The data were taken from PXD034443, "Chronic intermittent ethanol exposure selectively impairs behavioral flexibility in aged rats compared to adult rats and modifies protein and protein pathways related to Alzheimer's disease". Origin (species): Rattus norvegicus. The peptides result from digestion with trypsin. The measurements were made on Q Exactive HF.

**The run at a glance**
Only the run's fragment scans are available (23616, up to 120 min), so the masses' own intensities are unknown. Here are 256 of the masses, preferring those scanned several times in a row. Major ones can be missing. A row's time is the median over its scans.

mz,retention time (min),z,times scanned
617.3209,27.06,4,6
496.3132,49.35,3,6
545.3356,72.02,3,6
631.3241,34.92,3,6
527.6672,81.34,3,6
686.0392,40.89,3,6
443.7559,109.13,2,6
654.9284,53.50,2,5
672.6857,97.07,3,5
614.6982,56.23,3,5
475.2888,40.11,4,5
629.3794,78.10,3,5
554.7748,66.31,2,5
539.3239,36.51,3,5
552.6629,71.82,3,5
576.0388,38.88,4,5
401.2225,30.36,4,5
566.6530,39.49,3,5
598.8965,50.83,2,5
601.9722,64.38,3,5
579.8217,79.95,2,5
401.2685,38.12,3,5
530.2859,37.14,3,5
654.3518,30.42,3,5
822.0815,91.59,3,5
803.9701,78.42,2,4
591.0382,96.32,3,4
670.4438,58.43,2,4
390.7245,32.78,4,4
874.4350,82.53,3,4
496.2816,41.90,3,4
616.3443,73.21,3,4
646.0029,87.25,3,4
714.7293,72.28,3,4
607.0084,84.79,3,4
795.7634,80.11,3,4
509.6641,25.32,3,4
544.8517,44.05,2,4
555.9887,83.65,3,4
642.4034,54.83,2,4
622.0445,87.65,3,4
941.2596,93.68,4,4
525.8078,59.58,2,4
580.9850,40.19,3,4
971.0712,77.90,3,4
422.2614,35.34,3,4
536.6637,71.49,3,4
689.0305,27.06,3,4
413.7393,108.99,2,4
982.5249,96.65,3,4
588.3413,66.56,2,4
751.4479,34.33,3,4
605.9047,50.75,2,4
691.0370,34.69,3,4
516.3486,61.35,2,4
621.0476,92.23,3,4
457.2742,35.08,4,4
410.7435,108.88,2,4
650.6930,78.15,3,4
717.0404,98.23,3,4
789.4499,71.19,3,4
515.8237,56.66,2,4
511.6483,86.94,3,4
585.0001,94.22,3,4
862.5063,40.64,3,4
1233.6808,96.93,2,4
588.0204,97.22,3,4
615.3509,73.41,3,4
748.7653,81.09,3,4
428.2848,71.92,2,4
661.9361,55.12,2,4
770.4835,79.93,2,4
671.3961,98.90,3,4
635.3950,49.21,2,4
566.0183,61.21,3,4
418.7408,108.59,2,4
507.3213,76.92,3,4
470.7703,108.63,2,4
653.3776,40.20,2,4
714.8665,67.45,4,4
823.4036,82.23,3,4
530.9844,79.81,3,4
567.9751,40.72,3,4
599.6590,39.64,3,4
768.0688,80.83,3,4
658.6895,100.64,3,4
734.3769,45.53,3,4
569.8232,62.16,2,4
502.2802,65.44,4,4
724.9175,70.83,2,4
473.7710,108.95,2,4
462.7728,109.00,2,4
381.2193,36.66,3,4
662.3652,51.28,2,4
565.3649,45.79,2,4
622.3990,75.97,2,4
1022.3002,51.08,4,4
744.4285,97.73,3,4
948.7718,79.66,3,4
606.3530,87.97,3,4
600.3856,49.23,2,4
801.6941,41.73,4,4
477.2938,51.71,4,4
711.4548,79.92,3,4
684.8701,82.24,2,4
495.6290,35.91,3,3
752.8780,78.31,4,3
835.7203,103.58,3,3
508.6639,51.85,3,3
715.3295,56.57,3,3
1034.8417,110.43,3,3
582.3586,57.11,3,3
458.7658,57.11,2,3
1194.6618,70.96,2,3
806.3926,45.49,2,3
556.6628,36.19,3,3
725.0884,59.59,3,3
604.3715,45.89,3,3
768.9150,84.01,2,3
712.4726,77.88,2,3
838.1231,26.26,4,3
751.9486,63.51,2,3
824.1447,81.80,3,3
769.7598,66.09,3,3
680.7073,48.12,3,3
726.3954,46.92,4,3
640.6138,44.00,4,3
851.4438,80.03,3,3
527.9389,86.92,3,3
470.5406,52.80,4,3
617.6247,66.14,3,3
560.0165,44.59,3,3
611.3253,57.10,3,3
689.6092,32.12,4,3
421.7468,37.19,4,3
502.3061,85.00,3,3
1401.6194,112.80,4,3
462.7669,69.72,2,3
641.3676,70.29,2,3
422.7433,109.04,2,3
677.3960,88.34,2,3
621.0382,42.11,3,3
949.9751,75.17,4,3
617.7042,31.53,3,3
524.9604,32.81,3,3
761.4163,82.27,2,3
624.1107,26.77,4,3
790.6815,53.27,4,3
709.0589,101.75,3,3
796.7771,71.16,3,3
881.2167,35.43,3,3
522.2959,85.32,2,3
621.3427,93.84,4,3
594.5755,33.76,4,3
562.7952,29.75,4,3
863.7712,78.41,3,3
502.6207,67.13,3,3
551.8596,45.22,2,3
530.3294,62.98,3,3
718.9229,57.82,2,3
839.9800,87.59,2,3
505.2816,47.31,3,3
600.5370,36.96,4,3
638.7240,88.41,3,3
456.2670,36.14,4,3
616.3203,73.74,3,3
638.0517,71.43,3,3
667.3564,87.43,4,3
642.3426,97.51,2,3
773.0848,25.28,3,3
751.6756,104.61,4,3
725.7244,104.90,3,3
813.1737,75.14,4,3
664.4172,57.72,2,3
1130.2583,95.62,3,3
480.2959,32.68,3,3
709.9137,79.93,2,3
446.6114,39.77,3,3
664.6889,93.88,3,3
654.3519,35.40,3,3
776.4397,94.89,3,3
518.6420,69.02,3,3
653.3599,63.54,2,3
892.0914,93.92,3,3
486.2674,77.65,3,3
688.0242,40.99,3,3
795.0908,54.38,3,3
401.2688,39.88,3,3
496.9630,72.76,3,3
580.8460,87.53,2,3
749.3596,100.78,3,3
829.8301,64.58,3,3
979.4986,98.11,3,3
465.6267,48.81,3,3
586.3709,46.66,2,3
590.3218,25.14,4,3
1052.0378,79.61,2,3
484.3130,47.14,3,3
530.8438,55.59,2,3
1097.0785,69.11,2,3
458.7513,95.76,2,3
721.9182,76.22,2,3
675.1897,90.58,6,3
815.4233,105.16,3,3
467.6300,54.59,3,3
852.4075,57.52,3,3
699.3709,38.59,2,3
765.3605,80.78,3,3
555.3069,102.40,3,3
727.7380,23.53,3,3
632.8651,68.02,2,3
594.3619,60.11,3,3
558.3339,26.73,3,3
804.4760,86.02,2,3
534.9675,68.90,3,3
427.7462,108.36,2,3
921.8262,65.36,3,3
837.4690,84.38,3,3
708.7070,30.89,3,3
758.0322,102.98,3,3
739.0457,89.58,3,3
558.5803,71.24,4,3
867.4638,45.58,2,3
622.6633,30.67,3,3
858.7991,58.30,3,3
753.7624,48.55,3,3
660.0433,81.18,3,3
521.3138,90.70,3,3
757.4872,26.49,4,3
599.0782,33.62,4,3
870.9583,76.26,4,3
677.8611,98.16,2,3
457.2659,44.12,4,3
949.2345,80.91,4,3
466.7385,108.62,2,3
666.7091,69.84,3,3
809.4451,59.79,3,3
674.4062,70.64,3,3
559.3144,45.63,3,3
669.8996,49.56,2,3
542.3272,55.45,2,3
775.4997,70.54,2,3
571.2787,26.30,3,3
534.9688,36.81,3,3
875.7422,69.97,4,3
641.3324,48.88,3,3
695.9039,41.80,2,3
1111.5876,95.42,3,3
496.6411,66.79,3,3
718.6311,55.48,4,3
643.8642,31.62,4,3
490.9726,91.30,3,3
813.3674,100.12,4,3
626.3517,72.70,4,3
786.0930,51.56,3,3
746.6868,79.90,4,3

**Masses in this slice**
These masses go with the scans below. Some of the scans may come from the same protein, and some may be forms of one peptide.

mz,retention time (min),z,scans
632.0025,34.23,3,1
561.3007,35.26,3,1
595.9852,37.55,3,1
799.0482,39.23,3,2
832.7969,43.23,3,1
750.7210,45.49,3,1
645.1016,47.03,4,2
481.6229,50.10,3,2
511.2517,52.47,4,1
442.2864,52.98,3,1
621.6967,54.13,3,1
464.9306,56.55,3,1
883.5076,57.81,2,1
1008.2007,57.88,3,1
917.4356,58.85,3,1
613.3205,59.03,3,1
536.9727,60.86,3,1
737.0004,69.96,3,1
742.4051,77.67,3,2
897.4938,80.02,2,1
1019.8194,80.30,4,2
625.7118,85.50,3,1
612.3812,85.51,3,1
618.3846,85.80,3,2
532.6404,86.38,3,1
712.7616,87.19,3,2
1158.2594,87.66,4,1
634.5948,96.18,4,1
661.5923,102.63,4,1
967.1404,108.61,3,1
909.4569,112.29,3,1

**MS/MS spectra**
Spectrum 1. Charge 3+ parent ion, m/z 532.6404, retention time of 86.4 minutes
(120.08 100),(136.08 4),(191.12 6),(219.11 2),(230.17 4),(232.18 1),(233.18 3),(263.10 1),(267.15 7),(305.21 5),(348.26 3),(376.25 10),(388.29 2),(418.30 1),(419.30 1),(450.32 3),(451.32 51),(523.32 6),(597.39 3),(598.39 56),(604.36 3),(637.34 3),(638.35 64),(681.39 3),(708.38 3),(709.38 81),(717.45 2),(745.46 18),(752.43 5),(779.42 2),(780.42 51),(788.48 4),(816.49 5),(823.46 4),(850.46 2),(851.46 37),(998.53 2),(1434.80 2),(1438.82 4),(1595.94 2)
Ions assigned: 451.32 y1; 598.39 y2; 745.46 y3; 523.32 b2; 638.35 b3; 851.46 b6; 998.53 b7; 823.46 a6; 120.08 immonium F; 305.21 intact tag
ID: [TMTpro]-FADVGGFFK[TMTpro] - 0.95

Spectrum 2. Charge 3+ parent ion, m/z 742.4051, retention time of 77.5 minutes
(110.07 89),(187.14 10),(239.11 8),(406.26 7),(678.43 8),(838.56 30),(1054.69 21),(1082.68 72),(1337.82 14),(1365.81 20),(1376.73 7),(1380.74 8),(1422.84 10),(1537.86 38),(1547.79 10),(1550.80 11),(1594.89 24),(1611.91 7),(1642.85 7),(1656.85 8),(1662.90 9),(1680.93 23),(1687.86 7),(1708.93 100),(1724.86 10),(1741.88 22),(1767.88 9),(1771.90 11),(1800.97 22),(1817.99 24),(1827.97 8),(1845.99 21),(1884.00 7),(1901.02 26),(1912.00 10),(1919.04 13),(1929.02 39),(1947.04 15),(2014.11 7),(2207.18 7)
Ions assigned: 406.26 b1; 838.56 b2; 1082.68 b4; 1365.81 b6; 1422.84 b7; 1537.86 b8; 1594.89 b9; 1708.93 b10; 1845.99 b11; 1947.04 b12; 1827.97 b11-H2O; 1929.02 b12-H2O; 1054.69 a4; 1337.82 a6; 1680.93 a10; 1817.99 a11; 1919.04 a12; 239.11 int. HT; 110.07 immonium H
ID: [TMTpro]-TK[TMTpro]PFPWGDGNHTLF - 0.99

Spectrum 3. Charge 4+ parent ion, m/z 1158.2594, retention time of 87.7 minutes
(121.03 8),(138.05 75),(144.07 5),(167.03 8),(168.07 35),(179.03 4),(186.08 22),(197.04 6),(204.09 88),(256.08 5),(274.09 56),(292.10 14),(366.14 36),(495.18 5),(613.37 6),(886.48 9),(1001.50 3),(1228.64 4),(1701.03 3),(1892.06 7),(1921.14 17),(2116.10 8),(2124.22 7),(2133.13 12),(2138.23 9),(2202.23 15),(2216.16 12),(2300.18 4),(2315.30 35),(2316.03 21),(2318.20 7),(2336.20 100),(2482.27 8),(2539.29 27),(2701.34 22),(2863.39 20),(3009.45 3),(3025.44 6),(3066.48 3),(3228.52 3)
Ions assigned: 613.37 y5; 886.48 y7; 1001.50 y8; 1228.64 y10; 138.05 ox HexNAc fragment; 144.07 ox HexNAc fragment; 168.07 ox HexNAc-2H2O; 186.08 ox HexNAc-H2O; 204.09 ox HexNAc; 366.14 ox HexHexNAc; 2133.13 Y0; 2336.20 Y1; 2482.27 Y1+Fuc; 2539.29 Y2; 2701.34 Y3; 2863.39 Y4; 3025.44 Y5
ID: [TMTpro]-SGGNATLQVDSWPVIER carrying about 2497 Da of N-glycan of unsettled composition - 0.90

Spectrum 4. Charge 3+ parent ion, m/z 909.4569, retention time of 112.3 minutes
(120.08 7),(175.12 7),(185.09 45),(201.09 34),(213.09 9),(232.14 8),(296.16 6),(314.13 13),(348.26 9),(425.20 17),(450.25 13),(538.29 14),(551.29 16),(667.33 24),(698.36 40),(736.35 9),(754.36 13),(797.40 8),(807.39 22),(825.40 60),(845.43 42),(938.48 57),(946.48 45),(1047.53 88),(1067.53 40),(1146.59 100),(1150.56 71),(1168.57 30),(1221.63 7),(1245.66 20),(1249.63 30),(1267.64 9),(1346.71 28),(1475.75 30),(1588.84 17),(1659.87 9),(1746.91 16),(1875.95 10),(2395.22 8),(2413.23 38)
Ions assigned: 175.12 y1; 232.14 y2; 450.25 y4; 551.29 y5; 698.36 y6; 845.43 y7; 946.48 y8; 1047.53 y9; 1146.59 y10; 1245.66 y11; 1346.71 y12; 1475.75 y13; 1588.84 y14; 1659.87 y15; 1746.91 y16; 1875.95 y17; 938.48 y17++; 2413.23 y22; 185.09 b2; 314.13 b3; 2395.22 y22-H2O; 201.09 int. AE; 296.16 int. PPT; 425.20 int. EPPT; 538.29 int. PPTEL; 667.33 int. PPTELE; 120.08 immonium F
ID: [Acetyl]-AAEPPTELESAIETVVTTFFTFAGR - 0.99

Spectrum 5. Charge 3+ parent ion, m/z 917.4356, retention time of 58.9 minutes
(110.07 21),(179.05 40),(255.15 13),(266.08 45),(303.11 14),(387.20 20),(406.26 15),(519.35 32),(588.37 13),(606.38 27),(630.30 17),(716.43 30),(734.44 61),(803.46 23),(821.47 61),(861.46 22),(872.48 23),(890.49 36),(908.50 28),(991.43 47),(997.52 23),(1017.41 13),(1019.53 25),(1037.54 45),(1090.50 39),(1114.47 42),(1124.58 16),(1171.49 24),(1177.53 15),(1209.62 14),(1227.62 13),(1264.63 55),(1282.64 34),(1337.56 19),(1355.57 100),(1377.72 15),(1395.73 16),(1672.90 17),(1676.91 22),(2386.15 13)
Ions assigned: 179.05 y1; 266.08 y2; 1017.41 y9; 1114.47 y10; 1171.49 y11; 1355.57 y13; 406.26 b1; 519.35 b2; 606.38 b3; 734.44 b4; 821.47 b5; 908.50 b6; 1037.54 b7; 1124.58 b8; 1282.64 b10; 1395.73 b11; 2386.15 b21; 1337.56 y13-H2O; 588.37 b3-H2O; 716.43 b4-H2O; 803.46 b5-H2O; 890.49 b6-H2O; 1019.53 b7-H2O; 1264.63 b10-H2O; 1377.72 b11-H2O; 110.07 immonium H
ID: [TMTpro]-TLSQSSESGTLPSGPPGHTMEVSC[Carbamidomethyl] - 0.99

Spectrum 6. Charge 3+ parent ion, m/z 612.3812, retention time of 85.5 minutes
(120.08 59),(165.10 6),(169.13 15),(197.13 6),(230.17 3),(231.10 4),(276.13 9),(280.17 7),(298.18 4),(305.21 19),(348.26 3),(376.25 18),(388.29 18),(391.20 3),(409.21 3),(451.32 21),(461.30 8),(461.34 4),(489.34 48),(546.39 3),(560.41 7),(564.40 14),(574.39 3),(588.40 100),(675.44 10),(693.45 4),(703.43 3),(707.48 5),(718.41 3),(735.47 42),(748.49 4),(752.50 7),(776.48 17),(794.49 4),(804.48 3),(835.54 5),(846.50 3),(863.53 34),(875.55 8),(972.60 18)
Ions assigned: none
ID: no peptide assigned

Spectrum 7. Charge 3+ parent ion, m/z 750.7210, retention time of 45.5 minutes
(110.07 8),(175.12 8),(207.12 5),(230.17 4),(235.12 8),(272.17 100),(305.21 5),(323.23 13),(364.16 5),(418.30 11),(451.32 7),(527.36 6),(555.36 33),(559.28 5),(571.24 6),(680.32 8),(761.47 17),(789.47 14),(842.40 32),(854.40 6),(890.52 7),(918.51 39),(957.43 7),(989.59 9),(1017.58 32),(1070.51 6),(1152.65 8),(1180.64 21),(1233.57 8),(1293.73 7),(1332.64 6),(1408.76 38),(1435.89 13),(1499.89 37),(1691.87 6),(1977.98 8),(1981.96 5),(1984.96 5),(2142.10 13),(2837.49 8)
Ions assigned: 175.12 y1; 272.17 y2; 559.28 y5; 842.40 y8; 957.43 y9; 1070.51 y10; 1233.57 y11; 1332.64 y12; 418.30 b1; 555.36 b2; 789.47 b4; 918.51 b5; 1017.58 b6; 1180.64 b7; 1293.73 b8; 1408.76 b9; 1691.87 b12; 527.36 a2; 761.47 a4; 890.52 a5; 989.59 a6; 1152.65 a7; 207.12 int. HP-CO; 235.12 int. HP; 364.16 int. PHE; 571.24 int. PADATD; 110.07 immonium H; 305.21 intact tag
ID: [TMTpro]-LHPHEVYLDPADATDPR - 0.99

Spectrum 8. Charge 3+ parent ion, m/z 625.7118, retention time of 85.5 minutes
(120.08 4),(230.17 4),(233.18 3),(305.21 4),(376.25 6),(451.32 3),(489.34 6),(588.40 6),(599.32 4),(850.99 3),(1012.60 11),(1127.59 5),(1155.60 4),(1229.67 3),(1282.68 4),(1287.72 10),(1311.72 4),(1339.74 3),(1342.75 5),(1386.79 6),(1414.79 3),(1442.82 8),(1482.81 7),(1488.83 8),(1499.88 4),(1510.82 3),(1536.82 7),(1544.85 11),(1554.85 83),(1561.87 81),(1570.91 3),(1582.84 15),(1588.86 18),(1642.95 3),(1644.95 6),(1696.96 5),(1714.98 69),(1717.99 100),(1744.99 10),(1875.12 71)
Ions assigned: 451.32 y1; 1012.60 y6; 1287.72 y8; 1386.79 y9; 1499.88 y10; 376.25 b1; 489.34 b2; 588.40 b3; 1311.72 b9; 1875.12 precursor; 120.08 immonium F; 305.21 intact tag
ID: [TMTpro]-ALVFQPVTELK[TMTpro] with a sodium ion in place of a proton (+21.982 Da) (unlocalised) - 0.40

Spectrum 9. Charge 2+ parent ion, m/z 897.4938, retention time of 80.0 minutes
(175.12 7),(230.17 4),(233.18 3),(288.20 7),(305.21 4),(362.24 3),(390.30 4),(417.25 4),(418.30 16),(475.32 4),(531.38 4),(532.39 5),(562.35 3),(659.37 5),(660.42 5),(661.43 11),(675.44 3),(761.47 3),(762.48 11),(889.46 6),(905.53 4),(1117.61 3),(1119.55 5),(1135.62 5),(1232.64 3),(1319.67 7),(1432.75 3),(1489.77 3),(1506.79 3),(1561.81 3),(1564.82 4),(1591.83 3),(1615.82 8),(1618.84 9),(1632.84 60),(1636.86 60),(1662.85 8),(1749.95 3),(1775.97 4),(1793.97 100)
Ions assigned: 175.12 y1; 288.20 y2; 417.25 y3; 659.37 y5; 889.46 y7; 1119.55 y9; 1232.64 y10; 1319.67 y11; 1432.75 y12; 362.24 b1; 475.32 b2; 562.35 b3; 675.44 b4; 905.53 b6; 1135.62 b8; 1506.79 b11; 1117.61 b8-H2O; 1793.97 precursor; 305.21 intact tag
ID: [TMTpro]-GLSLTETELEELR - 0.99

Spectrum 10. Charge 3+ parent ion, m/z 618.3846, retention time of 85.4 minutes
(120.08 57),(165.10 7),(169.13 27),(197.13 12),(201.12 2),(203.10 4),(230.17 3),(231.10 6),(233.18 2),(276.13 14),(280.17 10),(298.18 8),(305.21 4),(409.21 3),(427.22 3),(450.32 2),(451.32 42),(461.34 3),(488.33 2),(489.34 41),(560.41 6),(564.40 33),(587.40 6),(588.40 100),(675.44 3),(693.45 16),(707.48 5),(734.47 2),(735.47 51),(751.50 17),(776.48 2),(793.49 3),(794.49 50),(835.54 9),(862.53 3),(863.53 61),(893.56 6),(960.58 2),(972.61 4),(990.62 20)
Ions assigned: 451.32 y1; 564.40 y2; 693.45 y3; 794.49 y4; 893.56 y5; 990.62 y6; 489.34 b2; 588.40 b3; 735.47 b4; 863.53 b5; 960.58 b6; 675.44 y3-H2O; 776.48 y4-H2O; 972.61 y6-H2O; 461.34 a2; 560.41 a3; 707.48 a4; 835.54 a5; 169.13 int. PV-CO; 197.13 int. PV; 201.12 int. VT; 203.10 int. TE-CO; 231.10 int. TE; 276.13 int. FQ; 280.17 int. PVT-H2O; 298.18 int. PVT; 427.22 int. PVTE; 120.08 immonium F; 305.21 intact tag
ID: [TMTpro]-ALVFQPVTELK[TMTpro] - 0.99

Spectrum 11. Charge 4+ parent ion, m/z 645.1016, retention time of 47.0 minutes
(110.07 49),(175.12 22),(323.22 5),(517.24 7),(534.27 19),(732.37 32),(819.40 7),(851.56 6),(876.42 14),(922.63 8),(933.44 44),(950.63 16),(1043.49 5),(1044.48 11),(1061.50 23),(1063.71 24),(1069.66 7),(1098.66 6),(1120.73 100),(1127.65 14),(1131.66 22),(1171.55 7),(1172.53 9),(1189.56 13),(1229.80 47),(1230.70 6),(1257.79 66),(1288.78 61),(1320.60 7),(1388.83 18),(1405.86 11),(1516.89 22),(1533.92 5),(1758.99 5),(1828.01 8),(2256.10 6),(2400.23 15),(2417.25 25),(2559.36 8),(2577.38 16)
Ions assigned: 175.12 y1; 534.27 y4; 732.37 y6; 819.40 y7; 876.42 y8; 933.44 y9; 1061.50 y10; 1189.56 y11; 1320.60 y12; 851.56 b2; 950.63 b3; 1063.71 b4; 1120.73 b5; 1257.79 b6; 1388.83 b7; 1516.89 b8; 1758.99 b11; 517.24 y4-NH3; 1043.49 y10-H2O; 1044.48 y10-NH3; 1171.55 y11-H2O; 1172.53 y11-NH3; 1828.01 b12-H2O; 922.63 a3; 1229.80 a6; 2577.38 precursor; 110.07 immonium H
ID: [TMTpro]-K[TMTpro]NVLGHMQQGGSPTPFDR - 0.99

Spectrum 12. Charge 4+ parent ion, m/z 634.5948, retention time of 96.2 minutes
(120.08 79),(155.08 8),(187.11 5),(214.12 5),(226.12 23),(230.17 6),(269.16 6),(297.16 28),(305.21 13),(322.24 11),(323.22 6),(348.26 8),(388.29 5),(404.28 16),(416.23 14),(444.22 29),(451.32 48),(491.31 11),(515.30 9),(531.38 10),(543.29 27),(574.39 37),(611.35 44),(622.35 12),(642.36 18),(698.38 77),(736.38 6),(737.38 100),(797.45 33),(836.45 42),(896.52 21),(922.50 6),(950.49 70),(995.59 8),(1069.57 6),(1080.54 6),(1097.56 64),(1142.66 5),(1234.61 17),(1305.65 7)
Ions assigned: 451.32 y1; 611.35 y2; 698.38 y3; 797.45 y4; 896.52 y5; 995.59 y6; 1142.66 y7; 404.28 b1; 491.31 b2; 622.35 b3; 737.38 b4; 836.45 b5; 950.49 b6; 1097.56 b7; 1080.54 b7-NH3; 1234.61 b9-NH3; 1305.65 b10-NH3; 922.50 a6; 1069.57 a7; 155.08 int. PG; 187.11 int. VS; 214.12 int. VN; 226.12 int. PGA; 297.16 int. PGAA; 444.22 int. PGAAF; 543.29 int. PGAAFV; 120.08 immonium F; 305.21 intact tag
ID: [TMTpro]-VSMDVNFPGAAFVVVSC[Carbamidomethyl]K[TMTpro] - 0.99

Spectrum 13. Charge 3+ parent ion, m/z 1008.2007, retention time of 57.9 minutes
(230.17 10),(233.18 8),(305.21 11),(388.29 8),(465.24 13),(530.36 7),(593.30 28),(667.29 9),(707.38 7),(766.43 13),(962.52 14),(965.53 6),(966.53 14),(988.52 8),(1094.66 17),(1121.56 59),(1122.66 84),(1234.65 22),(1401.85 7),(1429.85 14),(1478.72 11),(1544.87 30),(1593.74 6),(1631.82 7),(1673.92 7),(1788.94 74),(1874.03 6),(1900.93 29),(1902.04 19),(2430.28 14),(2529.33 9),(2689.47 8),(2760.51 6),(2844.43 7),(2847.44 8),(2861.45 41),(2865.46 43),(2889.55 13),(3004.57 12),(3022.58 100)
Ions assigned: 766.43 y4; 1121.56 y7; 1234.65 y8; 1478.72 y10; 1593.74 y11; 1900.93 y14; 2430.28 y16; 465.24 b1; 593.30 b2; 1122.66 b4; 1429.85 b7; 1544.87 b8; 1673.92 b9; 1788.94 b10; 1902.04 b11; 2689.47 b15; 2760.51 b16; 2889.55 b17; 1094.66 a4; 1401.85 a7; 1874.03 a11; 3022.58 precursor; 530.36 int. PK[TMTpro]; 667.29 int. PPIDED; 988.52 int. PEEK[TMTpro]AE; 305.21 intact tag
ID: [TMTpro]-C[Carbamidomethyl]QPK[TMTpro]PPIDEDLPEEK[TMTpro]AED - 0.99

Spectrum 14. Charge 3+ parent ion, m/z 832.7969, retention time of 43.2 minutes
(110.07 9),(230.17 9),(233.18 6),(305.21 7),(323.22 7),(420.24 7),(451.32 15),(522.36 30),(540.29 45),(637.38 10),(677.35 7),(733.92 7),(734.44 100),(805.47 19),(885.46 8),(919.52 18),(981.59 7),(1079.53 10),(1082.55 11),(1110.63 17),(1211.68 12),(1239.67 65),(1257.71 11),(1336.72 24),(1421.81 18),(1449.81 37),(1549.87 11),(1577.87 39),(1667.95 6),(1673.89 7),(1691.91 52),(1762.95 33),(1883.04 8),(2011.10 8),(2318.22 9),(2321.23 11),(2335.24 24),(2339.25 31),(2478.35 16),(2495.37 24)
Ions assigned: 451.32 y1; 522.36 y2; 637.38 y3; 734.44 y4; 805.47 y5; 919.52 y6; 1257.71 y9; 420.24 b1; 981.59 b3; 1110.63 b4; 1239.67 b5; 1336.72 b6; 1449.81 b7; 1577.87 b8; 1691.91 b9; 1762.95 b10; 1673.89 b9-H2O; 1211.68 a5; 1421.81 a7; 1549.87 a8; 305.21 intact tag
ID: [TMTpro]-DK[TMTpro]EEEPLQNAPDAK[TMTpro] - 0.99

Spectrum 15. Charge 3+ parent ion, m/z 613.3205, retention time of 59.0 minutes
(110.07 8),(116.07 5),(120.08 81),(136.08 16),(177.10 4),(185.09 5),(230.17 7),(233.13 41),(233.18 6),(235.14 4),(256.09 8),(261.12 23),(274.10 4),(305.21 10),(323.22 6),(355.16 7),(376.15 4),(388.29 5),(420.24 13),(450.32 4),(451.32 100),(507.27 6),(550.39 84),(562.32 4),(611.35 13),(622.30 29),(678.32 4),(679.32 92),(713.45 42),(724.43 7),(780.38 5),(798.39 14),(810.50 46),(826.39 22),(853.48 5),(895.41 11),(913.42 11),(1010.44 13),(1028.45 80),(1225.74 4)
Ions assigned: 451.32 y1; 550.39 y2; 713.45 y3; 810.50 y4; 420.24 b1; 507.27 b2; 622.30 b3; 679.32 b4; 826.39 b5; 913.42 b6; 1028.45 b7; 895.41 b6-H2O; 1010.44 b7-H2O; 798.39 a5; 233.13 int. PY-CO; 261.12 int. PY; 376.15 int. DPY; 120.08 immonium F; 136.08 immonium Y; 305.21 intact tag
ID: [TMTpro]-DSN[Deamidated]GFSDPYVK[TMTpro] - 0.99

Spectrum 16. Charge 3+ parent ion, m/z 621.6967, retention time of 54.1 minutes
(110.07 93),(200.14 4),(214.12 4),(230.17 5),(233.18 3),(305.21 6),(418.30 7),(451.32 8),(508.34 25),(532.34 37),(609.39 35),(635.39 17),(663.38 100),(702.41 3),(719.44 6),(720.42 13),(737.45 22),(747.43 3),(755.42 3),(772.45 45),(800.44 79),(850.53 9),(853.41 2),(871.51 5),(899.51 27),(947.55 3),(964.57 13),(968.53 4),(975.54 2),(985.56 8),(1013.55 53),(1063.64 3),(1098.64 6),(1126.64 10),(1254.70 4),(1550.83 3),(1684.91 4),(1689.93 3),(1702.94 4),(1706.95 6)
Ions assigned: 451.32 y1; 508.34 y2; 609.39 y3; 737.45 y4; 850.53 y5; 964.57 y6; 1063.64 y7; 418.30 b1; 532.34 b2; 663.38 b3; 800.44 b4; 899.51 b5; 1013.55 b6; 1126.64 b7; 1254.70 b8; 719.44 y4-H2O; 720.42 y4-NH3; 947.55 y6-NH3; 635.39 a3; 772.45 a4; 871.51 a5; 985.56 a6; 1098.64 a7; 214.12 int. VN; 110.07 immonium H; 305.21 intact tag
ID: [TMTpro]-LNMHVNIQTGK[TMTpro] - 0.99

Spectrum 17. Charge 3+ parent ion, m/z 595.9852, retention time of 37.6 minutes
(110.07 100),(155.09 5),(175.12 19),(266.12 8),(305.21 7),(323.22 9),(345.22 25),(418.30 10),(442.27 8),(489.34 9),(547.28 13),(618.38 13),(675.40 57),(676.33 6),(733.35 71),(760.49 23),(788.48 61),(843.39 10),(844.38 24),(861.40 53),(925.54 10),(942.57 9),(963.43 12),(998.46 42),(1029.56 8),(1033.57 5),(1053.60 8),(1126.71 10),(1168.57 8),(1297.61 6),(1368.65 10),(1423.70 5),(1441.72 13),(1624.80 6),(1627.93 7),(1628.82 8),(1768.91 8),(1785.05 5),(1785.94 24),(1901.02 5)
Ions assigned: 175.12 y1; 345.22 y3; 547.28 y5; 676.33 y6; 733.35 y7; 861.40 y8; 998.46 y9; 1168.57 y11; 1297.61 y12; 1368.65 y13; 418.30 b1; 489.34 b2; 618.38 b3; 675.40 b4; 788.48 b5; 925.54 b6; 1053.60 b7; 1441.72 b11; 843.39 y8-H2O; 844.38 y8-NH3; 1423.70 b11-H2O; 760.49 a5; 1785.94 precursor; 266.12 int. HQ; 110.07 immonium H; 305.21 intact tag
ID: [TMTpro]-LAEGLHQGESDVAR - 0.99

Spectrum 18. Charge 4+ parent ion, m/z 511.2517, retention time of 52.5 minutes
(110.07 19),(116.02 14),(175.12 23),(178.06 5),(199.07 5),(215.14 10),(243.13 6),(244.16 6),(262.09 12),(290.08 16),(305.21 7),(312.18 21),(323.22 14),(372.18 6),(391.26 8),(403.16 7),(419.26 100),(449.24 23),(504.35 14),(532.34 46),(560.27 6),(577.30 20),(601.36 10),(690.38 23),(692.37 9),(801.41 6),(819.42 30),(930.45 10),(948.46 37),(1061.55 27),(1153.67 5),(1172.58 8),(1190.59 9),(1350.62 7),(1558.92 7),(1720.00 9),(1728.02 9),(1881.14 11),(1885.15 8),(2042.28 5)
Ions assigned: 175.12 y1; 312.18 y2; 449.24 y3; 577.30 y4; 690.38 y5; 819.42 y6; 948.46 y7; 1061.55 y8; 1190.59 y9; 1350.62 y10; 419.26 b1; 532.34 b2; 692.37 b3; 560.27 y4-NH3; 801.41 y6-H2O; 930.45 y7-H2O; 1172.58 y9-H2O; 391.26 a1; 504.35 a2; 215.14 int. EL-CO; 243.13 int. EL; 262.09 int. C[Carbamidomethyl]E-CO; 290.08 int. C[Carbamidomethyl]E; 372.18 int. ELE; 403.16 int. C[Carbamidomethyl]EL; 110.07 immonium H; 305.21 intact tag
ID: [TMTpro]-NLC[Carbamidomethyl]C[Carbamidomethyl]ELEELQHHR - 0.99

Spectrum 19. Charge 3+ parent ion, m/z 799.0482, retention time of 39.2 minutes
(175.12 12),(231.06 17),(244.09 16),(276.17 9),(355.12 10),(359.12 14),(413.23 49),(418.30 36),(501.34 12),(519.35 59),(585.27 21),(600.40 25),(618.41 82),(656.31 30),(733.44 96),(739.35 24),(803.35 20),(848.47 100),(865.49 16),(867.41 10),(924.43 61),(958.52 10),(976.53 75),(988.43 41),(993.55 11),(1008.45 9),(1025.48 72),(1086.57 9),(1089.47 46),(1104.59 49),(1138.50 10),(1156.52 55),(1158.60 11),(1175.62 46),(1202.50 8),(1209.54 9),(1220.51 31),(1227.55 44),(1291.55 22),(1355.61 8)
Ions assigned: 175.12 y1; 276.17 y2; 413.23 y3; 585.27 y5; 656.31 y6; 803.35 y7; 988.43 y9; 1089.47 y10; 1220.51 y11; 1291.55 y12; 418.30 b1; 519.35 b2; 618.41 b3; 733.44 b4; 848.47 b5; 976.53 b6; 1104.59 b7; 1175.62 b8; 739.35 y7-CH4SO; 867.41 y8-CH4SO; 924.43 y9-CH4SO; 1025.48 y10-CH4SO; 1156.52 y11-CH4SO; 1202.50 y11-H2O; 1227.55 y12-CH4SO; 1355.61 y13-CH4SO; 501.34 b2-H2O; 600.40 b3-H2O; 958.52 b6-H2O; 1086.57 b7-H2O; 1158.60 b8-NH3; 231.06 int. DD; 244.09 int. DQ; 359.12 int. DDQ
ID: [TMTpro]-LTVDDQQAMTGQM[Oxidation]AGDHTR - 0.99

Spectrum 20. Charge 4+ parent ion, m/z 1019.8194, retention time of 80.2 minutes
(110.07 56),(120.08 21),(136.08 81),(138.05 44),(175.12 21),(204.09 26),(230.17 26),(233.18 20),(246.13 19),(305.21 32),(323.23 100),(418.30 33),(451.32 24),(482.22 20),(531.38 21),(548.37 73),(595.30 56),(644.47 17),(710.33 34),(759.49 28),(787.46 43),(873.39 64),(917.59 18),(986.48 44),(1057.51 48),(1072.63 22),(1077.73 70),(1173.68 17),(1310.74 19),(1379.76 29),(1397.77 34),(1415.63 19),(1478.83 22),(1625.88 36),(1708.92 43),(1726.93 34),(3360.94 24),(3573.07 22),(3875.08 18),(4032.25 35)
Ions assigned: 451.32 y1; 548.37 y2; 1077.73 y4; 418.30 b1; 531.38 b2; 644.47 b3; 1072.63 b7; 1173.68 b8; 1310.74 b9; 1397.77 b10; 1625.88 b12; 1726.93 b13; 1379.76 b10-H2O; 1478.83 b11-H2O; 1708.92 b13-H2O; 110.07 immonium H; 120.08 immonium F; 136.08 immonium Y; 305.21 intact tag
ID: [TMTpro]-ILLDQGQTHSVETPYGSVTFTVYGTPK[TMTpro]PK[TMTpro] - 0.90

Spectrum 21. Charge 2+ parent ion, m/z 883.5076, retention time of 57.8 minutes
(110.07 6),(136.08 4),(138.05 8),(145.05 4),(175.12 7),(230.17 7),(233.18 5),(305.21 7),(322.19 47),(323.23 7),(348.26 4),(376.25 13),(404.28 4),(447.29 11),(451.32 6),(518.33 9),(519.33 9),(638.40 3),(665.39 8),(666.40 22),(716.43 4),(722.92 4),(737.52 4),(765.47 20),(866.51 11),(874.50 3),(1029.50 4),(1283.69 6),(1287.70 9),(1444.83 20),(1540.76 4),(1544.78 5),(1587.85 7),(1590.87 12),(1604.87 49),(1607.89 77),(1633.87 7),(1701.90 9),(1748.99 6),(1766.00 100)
Ions assigned: 175.12 y1; 322.19 y2; 1029.50 y9; 737.52 b1; 1444.83 b8; 722.92 b8++; 874.50 precursor-H2O++; 1766.00 precursor; 305.21 intact tag
ID: [TMTpro]-K[TMTpro]TGSISFDFR - 0.90

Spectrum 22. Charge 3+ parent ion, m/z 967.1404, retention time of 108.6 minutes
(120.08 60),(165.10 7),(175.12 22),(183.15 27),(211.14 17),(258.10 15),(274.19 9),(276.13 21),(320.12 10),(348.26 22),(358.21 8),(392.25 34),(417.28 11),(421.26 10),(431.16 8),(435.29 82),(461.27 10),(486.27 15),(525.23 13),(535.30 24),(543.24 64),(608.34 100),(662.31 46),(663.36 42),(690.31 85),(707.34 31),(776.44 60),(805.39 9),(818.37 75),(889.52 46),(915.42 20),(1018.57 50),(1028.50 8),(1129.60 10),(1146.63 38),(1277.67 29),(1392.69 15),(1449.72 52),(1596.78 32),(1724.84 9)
Ions assigned: 175.12 y1; 274.19 y2; 421.26 y3; 535.30 y4; 663.36 y5; 776.44 y6; 889.52 y7; 1018.57 y8; 1146.63 y9; 1277.67 y10; 1392.69 y11; 1449.72 y12; 1596.78 y13; 1724.84 y14; 392.25 b1; 543.24 b2; 690.31 b3; 818.37 b4; 915.42 b5; 1028.50 b6; 1129.60 y9-NH3; 525.23 b2-H2O; 662.31 a3; 183.15 int. PL-CO; 211.14 int. PL; 276.13 int. FQ; 320.12 int. FGD; 358.21 int. PLF; 486.27 int. FQPL; 120.08 immonium F
ID: [TMTpro]-SC[Trioxidation]FQPLFQFGDMQEIIQNFVR - 0.90

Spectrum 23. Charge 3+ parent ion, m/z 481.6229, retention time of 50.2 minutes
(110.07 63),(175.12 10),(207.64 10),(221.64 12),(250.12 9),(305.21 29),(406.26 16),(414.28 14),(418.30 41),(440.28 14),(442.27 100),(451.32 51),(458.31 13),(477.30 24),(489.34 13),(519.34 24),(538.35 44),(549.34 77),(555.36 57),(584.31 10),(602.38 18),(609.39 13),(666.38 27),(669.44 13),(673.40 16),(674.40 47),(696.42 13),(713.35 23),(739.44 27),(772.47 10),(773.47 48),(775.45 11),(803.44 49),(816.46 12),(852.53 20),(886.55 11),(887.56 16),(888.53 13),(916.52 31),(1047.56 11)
Ions assigned: 451.32 y1; 538.35 y2; 609.39 y3; 696.42 y4; 418.30 b1; 549.34 b2; 816.46 b5-H2O; 305.21 intact tag
ID: [TMTpro]-IMPTSASK[TMTpro] - 0.99

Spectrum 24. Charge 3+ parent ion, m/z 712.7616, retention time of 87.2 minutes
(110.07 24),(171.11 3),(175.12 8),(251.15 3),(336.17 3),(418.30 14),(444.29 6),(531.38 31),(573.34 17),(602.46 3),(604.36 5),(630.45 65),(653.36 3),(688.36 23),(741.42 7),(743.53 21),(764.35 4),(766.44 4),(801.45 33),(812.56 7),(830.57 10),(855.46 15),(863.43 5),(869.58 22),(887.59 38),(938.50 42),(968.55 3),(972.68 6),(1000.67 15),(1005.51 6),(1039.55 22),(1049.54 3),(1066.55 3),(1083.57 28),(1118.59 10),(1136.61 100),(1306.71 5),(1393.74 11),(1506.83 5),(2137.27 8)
Ions assigned: 175.12 y1; 444.29 y4; 573.34 y5; 688.36 y6; 801.45 y7; 938.50 y8; 1039.55 y9; 1136.61 y10; 1306.71 y12; 1393.74 y13; 1506.83 y14; 418.30 b1; 531.38 b2; 630.45 b3; 743.53 b4; 830.57 b5; 887.59 b6; 1000.67 b7; 1118.59 y10-H2O; 812.56 b5-H2O; 869.58 b6-H2O; 602.46 a3; 972.68 a7; 171.11 int. GI; 251.15 int. HL; 336.17 int. PTH; 110.07 immonium H
ID: [TMTpro]-LLVISGIPTHLDEAVVR - 0.99

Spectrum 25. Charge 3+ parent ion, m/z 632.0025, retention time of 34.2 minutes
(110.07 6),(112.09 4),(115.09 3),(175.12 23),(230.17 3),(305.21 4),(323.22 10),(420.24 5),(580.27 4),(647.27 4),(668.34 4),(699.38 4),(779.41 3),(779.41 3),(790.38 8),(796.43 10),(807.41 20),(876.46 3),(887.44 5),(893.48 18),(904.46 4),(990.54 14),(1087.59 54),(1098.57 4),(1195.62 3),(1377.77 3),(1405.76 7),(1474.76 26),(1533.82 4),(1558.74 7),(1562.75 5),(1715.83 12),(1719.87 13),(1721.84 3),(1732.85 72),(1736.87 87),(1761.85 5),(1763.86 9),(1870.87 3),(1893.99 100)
Ions assigned: 175.12 y1; 699.38 y6; 796.43 y7; 893.48 y8; 990.54 y9; 1087.59 y10; 1474.76 y13; 420.24 b1; 580.27 b2; 807.41 b4; 904.46 b5; 1098.57 b7; 1195.62 b8; 1405.76 b10; 1533.82 b11; 1719.87 b13; 779.41 y7-NH3; 876.46 y8-NH3; 790.38 b4-NH3; 887.44 b5-NH3; 779.41 a4; 1377.77 a10; 1893.99 precursor; 112.09 immonium R-NH3; 305.21 intact tag
ID: [TMTpro]-DC[Carbamidomethyl]ARPPPPPLQADR - 0.99

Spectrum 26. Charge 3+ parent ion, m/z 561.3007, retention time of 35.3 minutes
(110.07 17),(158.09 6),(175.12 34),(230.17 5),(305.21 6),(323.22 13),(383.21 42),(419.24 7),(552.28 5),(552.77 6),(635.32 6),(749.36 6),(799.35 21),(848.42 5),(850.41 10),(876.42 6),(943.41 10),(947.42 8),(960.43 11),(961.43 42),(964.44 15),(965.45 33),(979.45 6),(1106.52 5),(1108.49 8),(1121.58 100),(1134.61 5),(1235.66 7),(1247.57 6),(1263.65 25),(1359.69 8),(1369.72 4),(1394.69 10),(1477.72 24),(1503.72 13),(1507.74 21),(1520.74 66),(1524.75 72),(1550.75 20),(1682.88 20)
Ions assigned: 175.12 y1; 419.24 y3; 635.32 y5; 749.36 y6; 850.41 y7; 979.45 y8; 1108.49 y9; 1134.61 b7; 1263.65 b8; 1394.69 b9; 158.09 y1-NH3; 961.43 y8-H2O; 1247.57 y10-NH3; 1235.66 a8; 305.21 intact tag
ID: [TMTpro]-LREETNSEMLR - 0.99

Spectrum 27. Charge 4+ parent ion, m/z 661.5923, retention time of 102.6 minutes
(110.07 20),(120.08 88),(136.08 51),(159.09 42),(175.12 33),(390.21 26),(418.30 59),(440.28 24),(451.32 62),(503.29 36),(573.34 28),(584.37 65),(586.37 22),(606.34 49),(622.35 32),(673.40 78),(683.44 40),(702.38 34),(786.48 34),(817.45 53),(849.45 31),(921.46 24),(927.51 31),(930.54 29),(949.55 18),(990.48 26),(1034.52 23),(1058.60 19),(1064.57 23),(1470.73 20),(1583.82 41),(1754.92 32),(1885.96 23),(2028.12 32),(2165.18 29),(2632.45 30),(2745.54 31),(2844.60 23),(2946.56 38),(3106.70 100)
Ions assigned: 175.12 y1; 390.21 y4; 503.29 y5; 817.45 y9; 930.54 y10; 1058.60 y11; 606.34 b3; 921.46 b5; 990.48 b6-H2O; 159.09 immonium W
ID: [TMTpro]-EATWESVSM[Oxidation]MLQLGGTVIGSAR - 0.45 / [TMTpro]-EATWESVSMM[Oxidation]LQLGGTVIGSAR - 0.40
The peaks do not settle the modification site.

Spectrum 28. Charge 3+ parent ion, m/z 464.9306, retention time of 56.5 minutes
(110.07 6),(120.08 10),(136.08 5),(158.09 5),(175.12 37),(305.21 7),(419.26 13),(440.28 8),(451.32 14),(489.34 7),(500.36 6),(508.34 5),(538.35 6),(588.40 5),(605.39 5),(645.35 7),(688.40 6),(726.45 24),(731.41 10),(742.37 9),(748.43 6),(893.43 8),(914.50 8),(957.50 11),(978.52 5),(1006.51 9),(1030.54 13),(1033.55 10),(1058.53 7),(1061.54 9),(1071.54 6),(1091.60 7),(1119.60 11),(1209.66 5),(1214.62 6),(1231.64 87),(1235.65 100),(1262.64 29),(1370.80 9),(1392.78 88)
Ions assigned: 175.12 y1; 500.36 y4; 726.45 y6; 419.26 b1; 893.43 b5; 1006.51 b6; 1119.60 b7; 158.09 y1-NH3; 957.50 y8-NH3; 978.52 a6; 1091.60 a7; 1392.78 precursor; 305.21 intact tag
ID: [TMTpro]-NPEPELLVR, carrying a sodium ion in place of a proton (+21.982 Da) at an undetermined site - 0.90

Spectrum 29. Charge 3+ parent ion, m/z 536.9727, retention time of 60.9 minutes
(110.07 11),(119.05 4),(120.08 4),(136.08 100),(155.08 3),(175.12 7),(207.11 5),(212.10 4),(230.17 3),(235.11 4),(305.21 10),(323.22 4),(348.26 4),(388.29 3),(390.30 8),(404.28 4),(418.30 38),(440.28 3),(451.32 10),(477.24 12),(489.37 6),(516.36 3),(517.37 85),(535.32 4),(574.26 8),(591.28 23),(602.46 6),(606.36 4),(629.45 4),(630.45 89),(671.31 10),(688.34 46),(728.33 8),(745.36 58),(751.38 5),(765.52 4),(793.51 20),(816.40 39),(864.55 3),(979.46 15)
Ions assigned: 175.12 y1; 477.24 y4; 591.28 y5; 688.34 y6; 745.36 y7; 816.40 y8; 979.46 y9; 418.30 b1; 517.37 b2; 630.45 b3; 793.51 b4; 864.55 b5; 574.26 y5-NH3; 671.31 y6-NH3; 728.33 y7-NH3; 390.30 a1; 489.37 a2; 602.46 a3; 765.52 a4; 155.08 int. GP; 207.11 int. YA-CO; 212.10 int. PN; 235.11 int. YA; 136.08 immonium Y; 305.21 intact tag
ID: [TMTpro]-LVIYAGPNTNSR - 0.99

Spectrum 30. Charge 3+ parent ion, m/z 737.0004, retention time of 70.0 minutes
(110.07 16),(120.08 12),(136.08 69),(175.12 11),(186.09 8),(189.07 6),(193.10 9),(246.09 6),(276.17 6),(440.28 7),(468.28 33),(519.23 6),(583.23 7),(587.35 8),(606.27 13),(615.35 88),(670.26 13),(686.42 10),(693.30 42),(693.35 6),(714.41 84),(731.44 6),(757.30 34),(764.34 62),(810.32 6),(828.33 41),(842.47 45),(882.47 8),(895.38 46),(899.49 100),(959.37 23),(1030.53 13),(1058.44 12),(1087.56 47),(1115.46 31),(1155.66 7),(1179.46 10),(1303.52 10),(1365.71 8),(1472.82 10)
Ions assigned: 175.12 y1; 276.17 y2; 583.23 y4; 670.26 y5; 757.30 y6; 828.33 y7; 959.37 y8; 1179.46 y10; 468.28 b1; 615.35 b2; 714.41 b3; 842.47 b4; 899.49 b5; 1030.53 b6; 1087.56 b7; 519.23 y4-CH4SO; 606.27 y5-CH4SO; 693.30 y6-CH4SO; 764.34 y7-CH4SO; 810.32 y7-H2O; 895.38 y8-CH4SO; 1058.44 y9-CH4SO; 1115.46 y10-CH4SO; 1303.52 y12-CH4SO; 882.47 b5-NH3; 440.28 a1; 587.35 a2; 686.42 a3; 186.09 int. QG; 189.07 int. GM; 246.09 int. GMG; 120.08 immonium F; 136.08 immonium Y
ID: [TMTpro]-YFVQGMGYMASSC[Carbamidomethyl]M[Oxidation]TR - 0.99

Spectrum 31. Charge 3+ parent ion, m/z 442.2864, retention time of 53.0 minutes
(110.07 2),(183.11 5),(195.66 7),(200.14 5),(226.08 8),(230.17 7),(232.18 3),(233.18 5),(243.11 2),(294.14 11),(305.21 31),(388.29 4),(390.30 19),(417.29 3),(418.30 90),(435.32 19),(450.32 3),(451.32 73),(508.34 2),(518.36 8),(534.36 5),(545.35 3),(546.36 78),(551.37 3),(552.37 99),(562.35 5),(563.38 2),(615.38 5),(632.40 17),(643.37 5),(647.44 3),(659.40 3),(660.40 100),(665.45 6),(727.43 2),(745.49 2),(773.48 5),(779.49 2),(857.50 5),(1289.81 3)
Ions assigned: 451.32 y1; 552.37 y2; 665.45 y3; 418.30 b1; 660.40 b4; 773.48 b5; 534.36 y2-H2O; 647.44 y3-H2O; 643.37 b4-NH3; 857.50 b6-NH3; 390.30 a1; 632.40 a4; 745.49 a5; 243.11 int. NGA; 305.21 intact tag
ID: [TMTpro]-INGAITK[TMTpro] - 0.95

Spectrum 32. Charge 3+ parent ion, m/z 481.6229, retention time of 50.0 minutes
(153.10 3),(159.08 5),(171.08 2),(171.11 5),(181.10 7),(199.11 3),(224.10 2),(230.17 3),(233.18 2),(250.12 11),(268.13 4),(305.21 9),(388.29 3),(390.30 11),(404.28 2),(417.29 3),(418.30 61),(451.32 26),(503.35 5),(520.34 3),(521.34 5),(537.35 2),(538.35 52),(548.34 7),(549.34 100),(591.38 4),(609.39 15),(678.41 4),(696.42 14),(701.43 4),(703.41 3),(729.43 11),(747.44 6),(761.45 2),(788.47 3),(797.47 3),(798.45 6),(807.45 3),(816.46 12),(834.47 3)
The same precursor as scan 23 and at about the same time. Shared peaks include that scan's b1, b2, y1, y2, y3 and y4.
Ions assigned: 451.32 y1; 538.35 y2; 609.39 y3; 696.42 y4; 797.47 y5; 418.30 b1; 549.34 b2; 747.44 b4; 834.47 b5; 520.34 y2-H2O; 591.38 y3-H2O; 678.41 y4-H2O; 729.43 b4-H2O; 816.46 b5-H2O; 390.30 a1; 521.34 a2; 159.08 int. SA; 171.11 int. PT-CO; 181.10 int. PT-H2O; 199.11 int. PT; 305.21 intact tag
ID: [TMTpro]-IMPTSASK[TMTpro] - 0.99

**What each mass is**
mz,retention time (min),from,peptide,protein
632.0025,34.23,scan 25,[TMTpro]-DC[Carbamidomethyl]ARPPPPPLQADR,Hectd4
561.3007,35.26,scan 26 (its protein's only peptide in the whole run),[TMTpro]-LREETNSEMLR,Gramd4 (rests on one peptide)
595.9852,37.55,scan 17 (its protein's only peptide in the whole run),[TMTpro]-LAEGLHQGESDVAR,Mms19 (rests on one peptide)
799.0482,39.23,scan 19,[TMTpro]-LTVDDQQAMTGQM[Oxidation]AGDHTR,Nrxn1
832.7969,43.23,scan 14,[TMTpro]-DK[TMTpro]EEEPLQNAPDAK[TMTpro],Pip5k1b
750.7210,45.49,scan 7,[TMTpro]-LHPHEVYLDPADATDPR,Hectd4
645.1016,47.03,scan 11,[TMTpro]-K[TMTpro]NVLGHMQQGGSPTPFDR,a variant or close relative of Pfkm
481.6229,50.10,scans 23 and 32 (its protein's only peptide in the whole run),[TMTpro]-IMPTSASK[TMTpro],Vapb (rests on one peptide)
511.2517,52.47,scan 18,[TMTpro]-NLC[Carbamidomethyl]C[Carbamidomethyl]ELEELQHHR,Ccdc136
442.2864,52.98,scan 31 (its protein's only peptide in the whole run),[TMTpro]-INGAITK[TMTpro],St6galnac2 (rests on one peptide)
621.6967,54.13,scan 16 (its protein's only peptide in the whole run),[TMTpro]-LNMHVNIQTGK[TMTpro],Aplp2 (rests on one peptide)
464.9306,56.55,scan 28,[TMTpro]-NPEPELLVR with a sodium ion in place of a proton (+21.982 Da); the site is not settled,Ganab
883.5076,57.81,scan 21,[TMTpro]-K[TMTpro]TGSISFDFR,Nrxn1
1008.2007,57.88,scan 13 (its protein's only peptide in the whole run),[TMTpro]-C[Carbamidomethyl]QPK[TMTpro]PPIDEDLPEEK[TMTpro]AED,Adora1 (rests on one peptide)
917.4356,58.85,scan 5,[TMTpro]-TLSQSSESGTLPSGPPGHTMEVSC[Carbamidomethyl],Ndrg2
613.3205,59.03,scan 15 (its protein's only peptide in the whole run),[TMTpro]-DSN[Deamidated]GFSDPYVK[TMTpro],Syt3 (rests on one peptide)
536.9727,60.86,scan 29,[TMTpro]-LVIYAGPNTNSR,Hectd4
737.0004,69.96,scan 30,[TMTpro]-YFVQGMGYMASSC[Carbamidomethyl]M[Oxidation]TR,Ndrg2
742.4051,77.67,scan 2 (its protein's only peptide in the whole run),[TMTpro]-TK[TMTpro]PFPWGDGNHTLF,Cox6a1 (rests on one peptide)
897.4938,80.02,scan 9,[TMTpro]-GLSLTETELEELR,Ccdc136
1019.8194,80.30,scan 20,[TMTpro]-ILLDQGQTHSVETPYGSVTFTVYGTPK[TMTpro]PK[TMTpro],Ndrg2
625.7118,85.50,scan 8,[TMTpro]-ALVFQPVTELK[TMTpro] with a sodium ion in place of a proton (+21.982 Da); the site is not settled (only a guess),"Pfkm, if the peptide is right"
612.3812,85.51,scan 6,unknown,-
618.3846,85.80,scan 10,[TMTpro]-ALVFQPVTELK[TMTpro],Pfkm
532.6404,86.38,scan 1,[TMTpro]-FADVGGFFK[TMTpro],a variant or close relative of Ganab
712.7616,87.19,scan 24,[TMTpro]-LLVISGIPTHLDEAVVR,Hectd4
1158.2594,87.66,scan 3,[TMTpro]-SGGNATLQVDSWPVIER plus an N-glycan near 2497 Da; its composition is open,Nrxn1
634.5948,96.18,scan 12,[TMTpro]-VSMDVNFPGAAFVVVSC[Carbamidomethyl]K[TMTpro],Hectd4
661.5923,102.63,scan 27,[TMTpro]-EATWESVSM[Oxidation]MLQLGGTVIGSAR (site uncertain),Pfkm
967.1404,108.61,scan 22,[TMTpro]-SC[Trioxidation]FQPLFQFGDMQEIIQNFVR,Ndrg2
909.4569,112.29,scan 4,[Acetyl]-AAEPPTELESAIETVVTTFFTFAGR,S100a13

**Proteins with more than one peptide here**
- Scans 1 and 28: 2 peptides of Glucosidase II alpha subunit (Ganab, D3ZAN3) or of its close relatives.
- Scans 3, 19 and 21: 3 peptides of Neurexin-1 (Nrxn1, Q63372). These scans cover residues 523-532, 846-864 and 1243-1259 of its 1530 residues.
- Scans 5, 20, 22 and 30: 4 peptides of Protein NDRG2 (Ndrg2, Q8VBU2). These scans cover residues 33-61, 77-97, 309-324 and 348-371 of its 371 residues.
- Scans 7, 12, 24, 25 and 29: 5 peptides of HECT domain E3 ubiquitin protein ligase 4 (Hectd4, A0A8I5ZZM0). These scans cover residues 1194-1205, 2432-2445, 3092-3109, 3487-3503 and 3996-4012 of its 4506 residues.
- Scans 9 and 18: 2 peptides of Coiled-coil domain containing 136 (Ccdc136, D4AAR7). These scans cover residues 162-174 and 431-443 of its 1249 residues.
- Scans 10, 11 and 27: 3 peptides of ATP-dependent 6-phosphofructokinase, muscle type (Pfkm, P47858) or of its close relatives. Scan 8 may belong here too.